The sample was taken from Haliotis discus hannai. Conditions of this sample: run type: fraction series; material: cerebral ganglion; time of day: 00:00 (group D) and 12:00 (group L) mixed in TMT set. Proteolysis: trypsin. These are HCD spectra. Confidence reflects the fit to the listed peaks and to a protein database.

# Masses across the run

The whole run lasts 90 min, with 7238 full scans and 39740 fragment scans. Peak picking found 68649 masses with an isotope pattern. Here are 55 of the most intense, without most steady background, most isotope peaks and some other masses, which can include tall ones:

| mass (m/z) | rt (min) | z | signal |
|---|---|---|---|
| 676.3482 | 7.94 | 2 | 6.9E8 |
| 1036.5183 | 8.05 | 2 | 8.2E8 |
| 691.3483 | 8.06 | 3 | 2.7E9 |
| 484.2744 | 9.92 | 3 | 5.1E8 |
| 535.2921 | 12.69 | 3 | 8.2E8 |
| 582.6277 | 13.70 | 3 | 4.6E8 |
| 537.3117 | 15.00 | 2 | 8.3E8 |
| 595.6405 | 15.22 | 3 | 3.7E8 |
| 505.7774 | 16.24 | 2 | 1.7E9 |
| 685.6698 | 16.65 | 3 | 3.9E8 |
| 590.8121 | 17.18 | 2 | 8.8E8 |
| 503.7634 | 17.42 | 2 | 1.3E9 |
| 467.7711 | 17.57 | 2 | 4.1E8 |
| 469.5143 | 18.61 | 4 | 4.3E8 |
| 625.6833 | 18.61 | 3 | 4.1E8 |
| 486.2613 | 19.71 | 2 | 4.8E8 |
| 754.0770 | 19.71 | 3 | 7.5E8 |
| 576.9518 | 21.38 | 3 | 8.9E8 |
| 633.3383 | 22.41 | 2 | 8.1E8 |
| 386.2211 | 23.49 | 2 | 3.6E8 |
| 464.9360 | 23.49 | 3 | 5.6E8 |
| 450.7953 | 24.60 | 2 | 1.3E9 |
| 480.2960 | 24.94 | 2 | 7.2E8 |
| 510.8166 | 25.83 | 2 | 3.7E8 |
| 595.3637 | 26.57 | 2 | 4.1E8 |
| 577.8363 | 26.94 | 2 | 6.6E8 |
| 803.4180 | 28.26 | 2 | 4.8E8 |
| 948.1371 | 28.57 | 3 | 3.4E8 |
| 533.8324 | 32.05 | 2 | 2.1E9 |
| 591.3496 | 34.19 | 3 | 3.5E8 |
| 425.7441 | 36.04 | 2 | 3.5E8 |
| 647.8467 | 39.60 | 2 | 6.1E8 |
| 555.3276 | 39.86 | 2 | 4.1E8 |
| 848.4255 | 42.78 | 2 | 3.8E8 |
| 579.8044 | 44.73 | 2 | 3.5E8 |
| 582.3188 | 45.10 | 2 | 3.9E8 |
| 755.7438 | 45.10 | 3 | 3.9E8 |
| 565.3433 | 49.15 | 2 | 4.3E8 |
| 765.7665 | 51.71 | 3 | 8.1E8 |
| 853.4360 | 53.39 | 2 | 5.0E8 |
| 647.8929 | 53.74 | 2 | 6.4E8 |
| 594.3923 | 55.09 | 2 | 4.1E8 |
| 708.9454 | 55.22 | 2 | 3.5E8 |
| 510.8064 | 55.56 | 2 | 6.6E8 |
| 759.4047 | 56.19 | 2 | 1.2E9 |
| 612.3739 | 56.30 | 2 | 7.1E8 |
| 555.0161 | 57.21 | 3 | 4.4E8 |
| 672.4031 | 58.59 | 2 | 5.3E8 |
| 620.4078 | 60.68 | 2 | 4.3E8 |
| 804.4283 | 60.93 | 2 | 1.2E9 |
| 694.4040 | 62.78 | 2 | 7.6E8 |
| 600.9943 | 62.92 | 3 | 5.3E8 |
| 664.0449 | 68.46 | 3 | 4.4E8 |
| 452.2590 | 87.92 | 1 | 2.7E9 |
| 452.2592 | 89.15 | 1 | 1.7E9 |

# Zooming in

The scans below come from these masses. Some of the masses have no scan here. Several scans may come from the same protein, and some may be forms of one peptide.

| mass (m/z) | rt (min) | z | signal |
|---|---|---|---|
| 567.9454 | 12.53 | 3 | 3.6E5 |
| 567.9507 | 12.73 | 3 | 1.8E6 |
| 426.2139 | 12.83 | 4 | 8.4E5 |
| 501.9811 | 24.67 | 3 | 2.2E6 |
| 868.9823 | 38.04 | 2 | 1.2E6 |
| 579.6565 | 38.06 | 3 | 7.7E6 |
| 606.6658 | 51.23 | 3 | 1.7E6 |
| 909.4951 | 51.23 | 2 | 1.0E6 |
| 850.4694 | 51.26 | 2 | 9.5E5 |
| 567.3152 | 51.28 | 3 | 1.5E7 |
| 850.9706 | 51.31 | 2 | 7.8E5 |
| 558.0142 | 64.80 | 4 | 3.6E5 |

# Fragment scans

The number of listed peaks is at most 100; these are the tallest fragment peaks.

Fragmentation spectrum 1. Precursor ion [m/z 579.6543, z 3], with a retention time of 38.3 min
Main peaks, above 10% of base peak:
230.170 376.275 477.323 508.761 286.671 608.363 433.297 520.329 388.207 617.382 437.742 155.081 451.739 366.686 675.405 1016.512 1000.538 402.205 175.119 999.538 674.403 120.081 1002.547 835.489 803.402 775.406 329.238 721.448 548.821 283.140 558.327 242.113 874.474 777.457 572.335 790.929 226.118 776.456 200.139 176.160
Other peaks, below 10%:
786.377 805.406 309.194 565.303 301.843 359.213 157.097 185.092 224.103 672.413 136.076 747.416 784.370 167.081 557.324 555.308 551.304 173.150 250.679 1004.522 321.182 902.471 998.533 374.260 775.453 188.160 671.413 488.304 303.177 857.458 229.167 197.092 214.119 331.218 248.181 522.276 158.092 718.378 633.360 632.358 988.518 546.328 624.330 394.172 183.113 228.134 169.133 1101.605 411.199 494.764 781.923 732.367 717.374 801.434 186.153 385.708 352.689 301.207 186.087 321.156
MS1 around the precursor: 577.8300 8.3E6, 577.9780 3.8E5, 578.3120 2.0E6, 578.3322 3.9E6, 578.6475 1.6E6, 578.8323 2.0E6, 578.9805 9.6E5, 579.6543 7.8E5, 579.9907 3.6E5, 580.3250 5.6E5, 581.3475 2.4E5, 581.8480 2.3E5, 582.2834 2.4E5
Putative peptide: [TMT6plex]-RADC[Carbamidomethyl]AVNLMTK[TMT6plex] (99%)
From: Hemocyanin type 2 (A0A7R6MNQ8, Haliotis discus)
Annotated peaks: 230.170: cleaved tag, 286.671: b3 2+, 366.686: b4 2+, 376.275: y1, 402.205: b5 2+, 451.739: b6 2+, 477.323: y2, 508.761: b7 2+, 555.308: b3-NH3, 565.303: b8 2+, 572.335: b3, 608.363: y3, 721.448: y4, 732.367: b4, 775.406: a5, 786.377: b5-NH3, 803.402: b5, 835.489: y5, 874.474: a6, 902.471: b6, 988.518: a7, 1016.512: b7

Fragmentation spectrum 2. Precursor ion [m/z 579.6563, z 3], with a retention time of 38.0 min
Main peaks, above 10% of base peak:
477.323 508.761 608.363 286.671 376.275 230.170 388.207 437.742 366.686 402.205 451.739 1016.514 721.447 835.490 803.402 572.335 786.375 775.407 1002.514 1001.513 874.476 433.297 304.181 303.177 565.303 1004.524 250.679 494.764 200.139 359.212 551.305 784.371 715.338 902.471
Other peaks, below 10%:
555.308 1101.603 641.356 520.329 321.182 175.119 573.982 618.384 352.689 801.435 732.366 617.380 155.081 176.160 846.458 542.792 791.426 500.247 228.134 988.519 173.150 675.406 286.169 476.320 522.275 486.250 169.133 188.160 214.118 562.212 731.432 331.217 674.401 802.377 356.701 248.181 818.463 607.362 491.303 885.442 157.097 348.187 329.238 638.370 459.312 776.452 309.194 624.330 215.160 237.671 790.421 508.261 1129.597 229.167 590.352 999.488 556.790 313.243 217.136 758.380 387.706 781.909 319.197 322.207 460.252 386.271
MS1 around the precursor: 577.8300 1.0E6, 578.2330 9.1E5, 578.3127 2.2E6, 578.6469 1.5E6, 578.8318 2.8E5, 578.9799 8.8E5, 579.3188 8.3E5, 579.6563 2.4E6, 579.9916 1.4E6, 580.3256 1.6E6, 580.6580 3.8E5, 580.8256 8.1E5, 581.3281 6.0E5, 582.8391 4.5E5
The same precursor as scan 1 and at about the same time. Recurring here: that scan's b7, b7 2+, b8 2+, y1, y2, y3, y4 and y5.
Putative peptide: [TMT6plex]-RADC[Carbamidomethyl]AVNLMTK[TMT6plex] (99%)
From: Hemocyanin type 2 (A0A7R6MNQ8, Haliotis discus)
Annotated peaks: 200.139: internal-NL-CO, 214.118: internal-VN, 228.134: internal-NL, 230.170: cleaved tag, 286.671: b3 2+, 366.686: b4 2+, 376.275: y1, 386.271: b1, 402.205: b5 2+, 451.739: b6 2+, 459.312: y2-H2O, 477.323: y2, 500.247: b7-NH3 2+, 508.761: b7 2+, 555.308: b3-NH3, 556.790: b8-NH3 2+, 565.303: b8 2+, 572.335: b3, 573.982: p-NH3 3+, 590.352: y3-H2O, 608.363: y3, 715.338: b4-NH3, 721.447: y4, 732.366: b4, 775.407: a5, 786.375: b5-NH3, 803.402: b5, 818.463: y5-NH3, 835.490: y5, 874.476: a6, 885.442: b6-NH3, 902.471: b6, 988.519: a7, 999.488: b7-NH3, 1016.514: b7, 1101.603: a8, 1129.597: b8

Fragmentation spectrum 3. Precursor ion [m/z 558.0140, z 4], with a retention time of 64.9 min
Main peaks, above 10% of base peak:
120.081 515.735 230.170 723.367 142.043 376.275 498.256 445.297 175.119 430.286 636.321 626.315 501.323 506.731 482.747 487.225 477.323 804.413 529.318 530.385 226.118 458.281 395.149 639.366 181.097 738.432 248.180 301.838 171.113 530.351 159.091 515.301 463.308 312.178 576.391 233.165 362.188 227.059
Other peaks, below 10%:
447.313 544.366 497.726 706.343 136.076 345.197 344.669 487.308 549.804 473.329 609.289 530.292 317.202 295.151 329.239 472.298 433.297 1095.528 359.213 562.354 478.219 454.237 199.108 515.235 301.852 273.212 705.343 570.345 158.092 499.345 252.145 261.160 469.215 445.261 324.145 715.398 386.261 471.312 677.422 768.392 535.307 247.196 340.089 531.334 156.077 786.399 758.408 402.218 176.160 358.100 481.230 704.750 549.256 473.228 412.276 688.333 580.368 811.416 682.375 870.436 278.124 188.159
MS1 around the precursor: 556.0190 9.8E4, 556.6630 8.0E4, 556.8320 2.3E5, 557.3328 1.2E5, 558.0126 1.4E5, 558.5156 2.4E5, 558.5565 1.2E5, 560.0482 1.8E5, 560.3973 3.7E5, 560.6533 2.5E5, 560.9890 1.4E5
Putative peptide: [TMT6plex]-VAC[Carbamidomethyl]C[Carbamidomethyl]VHGM[Oxidation]PTFPQWHR via the M+1 peak (60%); alternatively [TMT6plex]-VAC[Carbamidomethyl]C[Carbamidomethyl]VHGMP[Oxidation]TFPQWHR via the M+1 peak (15%); alternatively [TMT6plex]-VAC[Carbamidomethyl]C[Carbamidomethyl]VH[Oxidation]GMPTFPQWHR via the M+1 peak (10%)
Too few site-determining ions to place the modification firmly.
From: Hemocyanin type 2 (A0A7R6MNQ8, Haliotis discus)
Annotated peaks (top candidate): 120.081: Imm-F, 158.092: y1-NH3, 159.091: Imm-W, 175.119: y1, 230.170: cleaved tag, 295.151: y2-NH3, 312.178: y2, 329.239: b1, 362.188: y5 2+, 481.230: y3-NH3, 498.256: y3, 549.256: internal-PQWH, 609.289: y4-NH3, 626.315: y4, 706.343: y5-NH3, 723.367: y5, 870.436: y6

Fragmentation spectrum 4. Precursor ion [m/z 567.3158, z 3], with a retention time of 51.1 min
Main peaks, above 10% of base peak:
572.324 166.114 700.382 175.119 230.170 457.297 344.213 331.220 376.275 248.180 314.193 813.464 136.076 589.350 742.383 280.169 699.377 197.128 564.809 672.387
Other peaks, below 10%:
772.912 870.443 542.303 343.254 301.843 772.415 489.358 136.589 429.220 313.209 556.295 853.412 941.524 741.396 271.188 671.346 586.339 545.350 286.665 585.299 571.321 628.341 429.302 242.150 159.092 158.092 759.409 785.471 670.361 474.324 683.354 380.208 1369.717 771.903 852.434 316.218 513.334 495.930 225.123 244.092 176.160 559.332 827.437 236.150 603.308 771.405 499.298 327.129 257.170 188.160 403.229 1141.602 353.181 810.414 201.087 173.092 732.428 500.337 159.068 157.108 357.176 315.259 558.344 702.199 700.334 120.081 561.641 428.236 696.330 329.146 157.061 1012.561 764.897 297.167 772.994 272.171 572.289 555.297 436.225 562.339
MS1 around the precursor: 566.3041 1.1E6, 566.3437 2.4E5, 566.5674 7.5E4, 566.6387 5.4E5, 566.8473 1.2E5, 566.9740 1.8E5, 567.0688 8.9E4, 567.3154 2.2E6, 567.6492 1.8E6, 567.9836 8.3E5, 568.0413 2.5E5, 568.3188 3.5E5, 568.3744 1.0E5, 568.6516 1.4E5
Putative peptide: [TMT6plex]-NLDQLQAEIDRR (99%)
From: Hemocyanin type 2 (A0A7R6MNQ8, Haliotis discus)
Annotated peaks: 157.108: y1-H2O, 158.092: y1-NH3, 166.114: y2 2+, 173.092: internal-AE-CO, 175.119: y1, 201.087: internal-AE, 230.170: cleaved tag, 242.150: internal-QL, 244.092: internal-DQ, 280.169: y4 2+, 313.209: y2-H2O, 314.193: y2-NH3, 316.218: a1, 329.146: internal-QAE, 331.220: y2, 344.213: b1, 357.176: internal-LDQ, 380.208: y6 2+, 428.236: y3-H2O, 429.220: y3-NH3, 429.302: a2, 457.297: b2, 542.303: y4-NH3, 555.297: b3-NH3, 556.295: y9-NH3 2+, 559.332: y4, 561.641: p-NH3 3+, 564.809: y9 2+, 572.324: b3, 670.361: y5-H2O, 671.346: y5-NH3, 672.387: a4, 683.354: b4-NH3, 700.382: b4, 741.396: y6-H2O, 742.383: y6-NH3, 759.409: y6, 785.471: a5, 813.464: b5, 870.443: y7-NH3, 941.524: b6, 1012.561: b7, 1141.602: b8, 1369.717: b10

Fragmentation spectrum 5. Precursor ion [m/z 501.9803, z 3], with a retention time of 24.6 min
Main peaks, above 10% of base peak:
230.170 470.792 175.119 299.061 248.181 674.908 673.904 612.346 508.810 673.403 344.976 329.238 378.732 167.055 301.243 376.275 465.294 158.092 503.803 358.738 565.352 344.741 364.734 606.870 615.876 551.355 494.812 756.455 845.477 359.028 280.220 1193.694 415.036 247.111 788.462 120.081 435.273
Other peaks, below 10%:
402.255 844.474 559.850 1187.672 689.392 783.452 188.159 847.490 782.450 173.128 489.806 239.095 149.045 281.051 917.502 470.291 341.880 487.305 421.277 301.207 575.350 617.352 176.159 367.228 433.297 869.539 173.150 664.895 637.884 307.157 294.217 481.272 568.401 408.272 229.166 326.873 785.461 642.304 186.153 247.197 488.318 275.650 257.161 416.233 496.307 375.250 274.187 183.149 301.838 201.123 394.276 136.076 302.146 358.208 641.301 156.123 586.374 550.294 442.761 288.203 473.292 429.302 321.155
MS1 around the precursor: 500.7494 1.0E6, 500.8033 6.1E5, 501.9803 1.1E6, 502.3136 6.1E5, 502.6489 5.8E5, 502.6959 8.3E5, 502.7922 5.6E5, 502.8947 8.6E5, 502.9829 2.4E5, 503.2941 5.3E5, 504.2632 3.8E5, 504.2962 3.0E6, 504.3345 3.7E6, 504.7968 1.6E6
Putative peptide: [TMT6plex]-K[TMT6plex]EVNSLTVR (99%)
From: Hemocyanin type 2 (A0A7R6MNQ8, Haliotis discus)
Annotated peaks: 158.092: y1-NH3, 175.119: y1, 230.170: cleaved tag, 257.161: y2-NH3, 274.187: y2, 294.217: b1 2+, 358.208: y3-NH3, 358.738: b2 2+, 408.272: b3 2+, 465.294: b4 2+, 488.318: y4, 496.307: p-NH3 3+, 508.810: b5 2+, 565.352: b6 2+, 575.350: y5, 606.870: b7-H2O 2+, 615.876: b7 2+, 689.392: y6, 788.462: y7, 917.502: y8

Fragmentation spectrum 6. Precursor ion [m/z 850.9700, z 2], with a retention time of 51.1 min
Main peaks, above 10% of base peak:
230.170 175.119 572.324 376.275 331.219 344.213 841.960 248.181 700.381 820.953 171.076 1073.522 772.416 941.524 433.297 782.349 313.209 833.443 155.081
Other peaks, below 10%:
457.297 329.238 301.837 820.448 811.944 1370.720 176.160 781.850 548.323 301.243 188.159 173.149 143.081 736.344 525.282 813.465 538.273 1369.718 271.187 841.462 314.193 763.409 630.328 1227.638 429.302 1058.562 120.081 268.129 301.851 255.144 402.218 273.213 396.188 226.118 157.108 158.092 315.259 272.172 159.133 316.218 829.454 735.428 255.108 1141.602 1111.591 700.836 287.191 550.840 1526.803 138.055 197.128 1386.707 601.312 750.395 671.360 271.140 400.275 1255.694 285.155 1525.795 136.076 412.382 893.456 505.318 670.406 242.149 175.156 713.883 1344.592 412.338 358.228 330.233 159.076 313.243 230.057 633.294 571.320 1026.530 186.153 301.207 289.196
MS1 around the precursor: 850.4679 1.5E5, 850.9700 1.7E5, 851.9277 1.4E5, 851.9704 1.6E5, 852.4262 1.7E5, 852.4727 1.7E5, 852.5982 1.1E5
Putative peptide: [TMT6plex]-NLDQLQAEIDRR via the M+1 peak (99%)
From: Hemocyanin type 2 (A0A7R6MNQ8, Haliotis discus)
Annotated peaks: 157.108: y1-H2O, 158.092: y1-NH3, 175.119: y1, 230.170: cleaved tag, 313.209: y2-H2O, 314.193: y2-NH3, 316.218: a1, 331.219: y2, 344.213: b1, 429.302: a2, 457.297: b2, 572.324: b3, 700.381: b4, 763.409: b11 2+, 813.465: b5, 841.462: p-H2O 2+, 841.960: p-NH3 2+, 941.524: b6, 1111.591: y9-NH3, 1141.602: b8, 1369.718: b10, 1370.720: b10 isotope

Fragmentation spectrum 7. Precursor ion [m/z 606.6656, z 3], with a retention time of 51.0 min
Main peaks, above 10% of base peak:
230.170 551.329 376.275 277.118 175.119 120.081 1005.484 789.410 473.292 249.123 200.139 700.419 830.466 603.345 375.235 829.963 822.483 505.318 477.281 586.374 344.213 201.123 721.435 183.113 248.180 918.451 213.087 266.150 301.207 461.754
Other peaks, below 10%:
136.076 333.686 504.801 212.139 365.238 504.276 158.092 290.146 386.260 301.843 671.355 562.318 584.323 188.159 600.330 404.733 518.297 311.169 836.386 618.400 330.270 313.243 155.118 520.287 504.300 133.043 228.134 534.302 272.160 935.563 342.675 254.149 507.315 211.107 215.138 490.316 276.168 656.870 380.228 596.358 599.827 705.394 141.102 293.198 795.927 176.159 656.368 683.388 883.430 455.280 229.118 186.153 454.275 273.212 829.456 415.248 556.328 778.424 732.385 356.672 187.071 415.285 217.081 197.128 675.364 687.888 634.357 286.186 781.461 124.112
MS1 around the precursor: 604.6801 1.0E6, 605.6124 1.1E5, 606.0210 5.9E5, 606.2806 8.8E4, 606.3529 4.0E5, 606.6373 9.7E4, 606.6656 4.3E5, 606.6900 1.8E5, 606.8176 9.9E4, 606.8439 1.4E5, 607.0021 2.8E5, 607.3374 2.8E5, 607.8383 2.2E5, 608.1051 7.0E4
Putative peptide: NLK[TMT6plex]DLSEGEVESLR (99%)
From: Hemocyanin type 2 (A0A7R6MNQ8, Haliotis discus)
Annotated peaks: 158.092: y1-NH3, 175.119: y1, 200.139: a2, 211.107: b2-NH3, 228.134: b2, 230.170: cleaved tag, 293.198: b3 2+, 375.235: y3, 504.276: y4, 586.374: internal-LK[TMT6plex]D, 603.345: y5, 683.388: b4-NH3, 700.419: b4, 732.385: y6, 789.410: y7, 795.927: y12 2+, 918.451: y8, 1005.484: y9

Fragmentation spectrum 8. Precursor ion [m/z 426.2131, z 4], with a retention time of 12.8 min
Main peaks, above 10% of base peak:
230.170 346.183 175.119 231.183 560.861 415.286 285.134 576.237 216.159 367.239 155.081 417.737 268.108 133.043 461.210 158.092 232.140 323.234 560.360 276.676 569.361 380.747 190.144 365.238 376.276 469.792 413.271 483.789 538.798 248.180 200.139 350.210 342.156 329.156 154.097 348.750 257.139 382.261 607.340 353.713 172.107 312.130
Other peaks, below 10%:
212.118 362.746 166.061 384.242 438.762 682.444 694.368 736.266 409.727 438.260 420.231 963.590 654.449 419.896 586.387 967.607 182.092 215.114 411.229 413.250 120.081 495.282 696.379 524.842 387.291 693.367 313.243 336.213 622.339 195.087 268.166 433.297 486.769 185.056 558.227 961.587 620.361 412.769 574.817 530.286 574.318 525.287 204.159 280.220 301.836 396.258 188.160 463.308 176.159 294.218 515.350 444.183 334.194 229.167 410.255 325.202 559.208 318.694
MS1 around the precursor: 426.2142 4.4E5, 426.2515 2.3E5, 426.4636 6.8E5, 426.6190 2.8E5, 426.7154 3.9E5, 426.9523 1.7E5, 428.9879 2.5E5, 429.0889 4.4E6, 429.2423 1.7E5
Putative peptide: FHGK[TMT6plex]PGLC[Carbamidomethyl]DDNGR (99%)
From: Hemocyanin type 2 (A0A7R6MNQ8, Haliotis discus)
Annotated peaks: 120.081: Imm-F, 133.043: Imm-C(cam), 158.092: y1-NH3, 175.119: y1, 215.114: y2-NH3, 230.170: cleaved tag, 232.140: y2, 257.139: a2, 268.166: internal-PGL, 285.134: b2, 329.156: y3-NH3, 342.156: b3, 346.183: y3, 350.210: b4 2+, 444.183: y4-NH3, 461.210: y4, 483.789: b7 2+, 558.227: y5-H2O, 559.208: y5-NH3, 569.361: internal-GK[TMT6plex]PG, 576.237: y5, 736.266: y6

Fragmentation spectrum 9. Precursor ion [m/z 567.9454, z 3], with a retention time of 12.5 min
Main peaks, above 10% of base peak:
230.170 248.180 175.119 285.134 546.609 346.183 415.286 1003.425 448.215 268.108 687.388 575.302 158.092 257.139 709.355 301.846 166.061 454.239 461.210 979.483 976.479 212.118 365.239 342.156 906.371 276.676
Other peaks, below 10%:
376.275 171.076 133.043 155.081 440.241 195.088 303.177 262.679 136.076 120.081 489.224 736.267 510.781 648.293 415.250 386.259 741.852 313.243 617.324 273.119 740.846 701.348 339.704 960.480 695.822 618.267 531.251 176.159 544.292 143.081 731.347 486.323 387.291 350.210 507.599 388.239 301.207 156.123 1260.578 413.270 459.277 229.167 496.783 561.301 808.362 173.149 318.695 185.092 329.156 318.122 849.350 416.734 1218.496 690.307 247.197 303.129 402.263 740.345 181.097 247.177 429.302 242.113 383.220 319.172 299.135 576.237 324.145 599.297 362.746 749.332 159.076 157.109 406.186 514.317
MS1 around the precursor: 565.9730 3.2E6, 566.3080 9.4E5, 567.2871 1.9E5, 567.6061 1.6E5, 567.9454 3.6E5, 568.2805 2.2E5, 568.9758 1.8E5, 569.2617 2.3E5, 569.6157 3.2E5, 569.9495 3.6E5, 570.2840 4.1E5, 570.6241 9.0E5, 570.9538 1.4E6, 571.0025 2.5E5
The same neutral mass as scan 8, at another charge and at about the same time. Shared peaks include scan 8's b2, b3, b4 2+, y1, y3, y4, y5 and y6.
Putative peptide: FHGK[TMT6plex]PGLC[Carbamidomethyl]DDNGR (90%)
From: Hemocyanin type 2 (A0A7R6MNQ8, Haliotis discus)
Annotated peaks: 120.081: Imm-F, 133.043: Imm-C(cam), 157.109: y1-H2O, 158.092: y1-NH3, 175.119: y1, 230.170: cleaved tag, 257.139: a2, 285.134: b2, 324.145: b3-H2O, 329.156: y3-NH3, 342.156: b3, 346.183: y3, 350.210: b4 2+, 461.210: y4, 576.237: y5, 709.355: y11 2+, 736.267: y6, 849.350: y7, 906.371: y8, 1003.425: y9

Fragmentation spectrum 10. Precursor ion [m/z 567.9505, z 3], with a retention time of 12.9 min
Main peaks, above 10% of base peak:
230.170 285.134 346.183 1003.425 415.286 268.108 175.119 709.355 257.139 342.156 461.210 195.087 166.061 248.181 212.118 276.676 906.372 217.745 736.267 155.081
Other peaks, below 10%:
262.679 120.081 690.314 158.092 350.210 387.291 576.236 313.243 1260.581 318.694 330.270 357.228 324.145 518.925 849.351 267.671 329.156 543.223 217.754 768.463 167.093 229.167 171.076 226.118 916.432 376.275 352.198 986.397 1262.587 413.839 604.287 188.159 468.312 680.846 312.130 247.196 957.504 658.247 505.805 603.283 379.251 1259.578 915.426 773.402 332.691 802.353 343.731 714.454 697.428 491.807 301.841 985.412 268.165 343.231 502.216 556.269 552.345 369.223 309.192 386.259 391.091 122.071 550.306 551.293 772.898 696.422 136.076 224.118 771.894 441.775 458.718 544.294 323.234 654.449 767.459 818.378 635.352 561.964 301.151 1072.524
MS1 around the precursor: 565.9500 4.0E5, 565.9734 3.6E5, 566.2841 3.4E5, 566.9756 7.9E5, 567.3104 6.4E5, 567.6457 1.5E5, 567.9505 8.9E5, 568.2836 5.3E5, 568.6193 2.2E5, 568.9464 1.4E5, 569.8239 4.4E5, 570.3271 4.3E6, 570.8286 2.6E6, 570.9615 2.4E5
Same neutral mass as scan 8, at another charge and at about the same time. Shared peaks include that scan's b2, b3, b4 2+, y1, y3, y4, y5 and y6.
Putative peptide: FHGK[TMT6plex]PGLC[Carbamidomethyl]DDNGR (99%)
From: Hemocyanin type 2 (A0A7R6MNQ8, Haliotis discus)
Annotated peaks: 120.081: Imm-F, 158.092: y1-NH3, 175.119: y1, 230.170: cleaved tag, 257.139: a2, 268.165: internal-PGL, 285.134: b2, 324.145: b3-H2O, 329.156: y3-NH3, 342.156: b3, 346.183: y3, 350.210: b4 2+, 391.091: internal-C[Carbamidomethyl]DD, 461.210: y4, 502.216: y9 2+, 518.925: y12 3+, 543.223: internal-PGLC[Carbamidomethyl]D, 552.345: internal-HGK[TMT6plex], 576.236: y5, 658.247: internal-PGLC[Carbamidomethyl]DD, 680.846: y10 2+, 709.355: y11 2+, 736.267: y6, 849.351: y7, 906.372: y8, 985.412: y9-H2O, 986.397: y9-NH3, 1003.425: y9

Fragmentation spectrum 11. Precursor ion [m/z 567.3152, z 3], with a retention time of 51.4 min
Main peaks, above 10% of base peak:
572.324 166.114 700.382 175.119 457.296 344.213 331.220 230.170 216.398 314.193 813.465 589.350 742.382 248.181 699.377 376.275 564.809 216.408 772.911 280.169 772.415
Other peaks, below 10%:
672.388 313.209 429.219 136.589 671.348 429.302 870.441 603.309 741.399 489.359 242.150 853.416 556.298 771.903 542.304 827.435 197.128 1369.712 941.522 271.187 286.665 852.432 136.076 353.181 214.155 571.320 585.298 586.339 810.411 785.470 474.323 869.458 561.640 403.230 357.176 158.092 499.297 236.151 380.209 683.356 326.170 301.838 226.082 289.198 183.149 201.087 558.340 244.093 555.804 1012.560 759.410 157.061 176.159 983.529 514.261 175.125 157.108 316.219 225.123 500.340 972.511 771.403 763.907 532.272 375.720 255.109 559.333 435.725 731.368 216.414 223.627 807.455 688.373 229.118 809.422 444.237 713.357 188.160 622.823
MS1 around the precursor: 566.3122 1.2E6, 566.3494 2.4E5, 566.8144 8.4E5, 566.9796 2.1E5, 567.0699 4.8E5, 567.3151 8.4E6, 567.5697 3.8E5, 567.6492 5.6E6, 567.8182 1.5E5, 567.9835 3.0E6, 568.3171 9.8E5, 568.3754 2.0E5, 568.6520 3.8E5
Same precursor as scan 4 and at about the same time. Shared peaks include scan 4's y1, y2, y2 2+, y4, y4 2+, y6, y6 2+ and y9 2+.
Putative peptide: [TMT6plex]-NLDQLQAEIDRR (99%)
From: Hemocyanin type 2 (A0A7R6MNQ8, Haliotis discus)
Annotated peaks: 157.108: y1-H2O, 158.092: y1-NH3, 166.114: y2 2+, 175.119: y1, 201.087: internal-AE, 214.155: internal-QL-CO, 223.627: y3 2+, 229.118: internal-LD, 230.170: cleaved tag, 242.150: internal-QL, 244.093: internal-DQ, 280.169: y4 2+, 313.209: y2-H2O, 314.193: y2-NH3, 316.219: a1, 331.220: y2, 344.213: b1, 357.176: internal-LDQ, 380.209: y6 2+, 429.219: y3-NH3, 429.302: a2, 435.725: y7-NH3 2+, 444.237: y7 2+, 457.296: b2, 514.261: internal-EIDR, 542.304: y4-NH3, 555.804: y9-H2O 2+, 556.298: y9-NH3 2+, 559.333: y4, 561.640: p-NH3 3+, 564.809: y9 2+, 572.324: b3, 671.348: y5-NH3, 672.388: a4, 683.356: b4-NH3, 688.373: y5, 700.382: b4, 741.399: y6-H2O, 742.382: y6-NH3, 759.410: y6, 785.470: a5, 813.465: b5, 869.458: y7-H2O, 870.441: y7-NH3, 941.522: b6, 983.529: y8-NH3, 1012.560: b7, 1369.712: b10

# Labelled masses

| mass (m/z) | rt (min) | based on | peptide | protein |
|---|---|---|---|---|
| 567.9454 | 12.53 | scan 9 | FHGK[TMT6plex]PGLC[Carbamidomethyl]DDNGR | Hemocyanin type 2 (A0A7R6MNQ8) |
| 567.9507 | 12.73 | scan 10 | FHGK[TMT6plex]PGLC[Carbamidomethyl]DDNGR | Hemocyanin type 2 (A0A7R6MNQ8) |
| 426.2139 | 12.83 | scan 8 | FHGK[TMT6plex]PGLC[Carbamidomethyl]DDNGR | Hemocyanin type 2 (A0A7R6MNQ8) |
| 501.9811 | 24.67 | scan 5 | [TMT6plex]-K[TMT6plex]EVNSLTVR | Hemocyanin type 2 (A0A7R6MNQ8) |
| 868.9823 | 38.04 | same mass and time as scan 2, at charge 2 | [TMT6plex]-RADC[Carbamidomethyl]AVNLMTK[TMT6plex] | Hemocyanin type 2 (A0A7R6MNQ8) |
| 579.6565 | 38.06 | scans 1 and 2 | [TMT6plex]-RADC[Carbamidomethyl]AVNLMTK[TMT6plex] | Hemocyanin type 2 (A0A7R6MNQ8) |
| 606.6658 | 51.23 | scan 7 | NLK[TMT6plex]DLSEGEVESLR | Hemocyanin type 2 (A0A7R6MNQ8) |
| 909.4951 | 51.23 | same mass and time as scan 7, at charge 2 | NLK[TMT6plex]DLSEGEVESLR | Hemocyanin type 2 (A0A7R6MNQ8) |
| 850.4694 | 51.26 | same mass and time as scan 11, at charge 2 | [TMT6plex]-NLDQLQAEIDRR | Hemocyanin type 2 (A0A7R6MNQ8) |
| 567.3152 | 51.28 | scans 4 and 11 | [TMT6plex]-NLDQLQAEIDRR | Hemocyanin type 2 (A0A7R6MNQ8) |
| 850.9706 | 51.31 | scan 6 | [TMT6plex]-NLDQLQAEIDRR via the M+1 peak | Hemocyanin type 2 (A0A7R6MNQ8) |
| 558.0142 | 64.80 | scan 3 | [TMT6plex]-VAC[Carbamidomethyl]C[Carbamidomethyl]VHGM[Oxidation]PTFPQWHR via the M+1 peak (site uncertain) | Hemocyanin type 2 (A0A7R6MNQ8) |

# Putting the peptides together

- Scans 1, 2, 3, 4, 5, 6, 7, 8, 9, 10 and 11: 6 peptides of Hemocyanin type 2 (A0A7R6MNQ8, Haliotis discus). These scans cover residues 1239-1252, 1270-1282, 1284-1299, 1649-1657, 2293-2303 and 2346-2357 of its 3426 residues.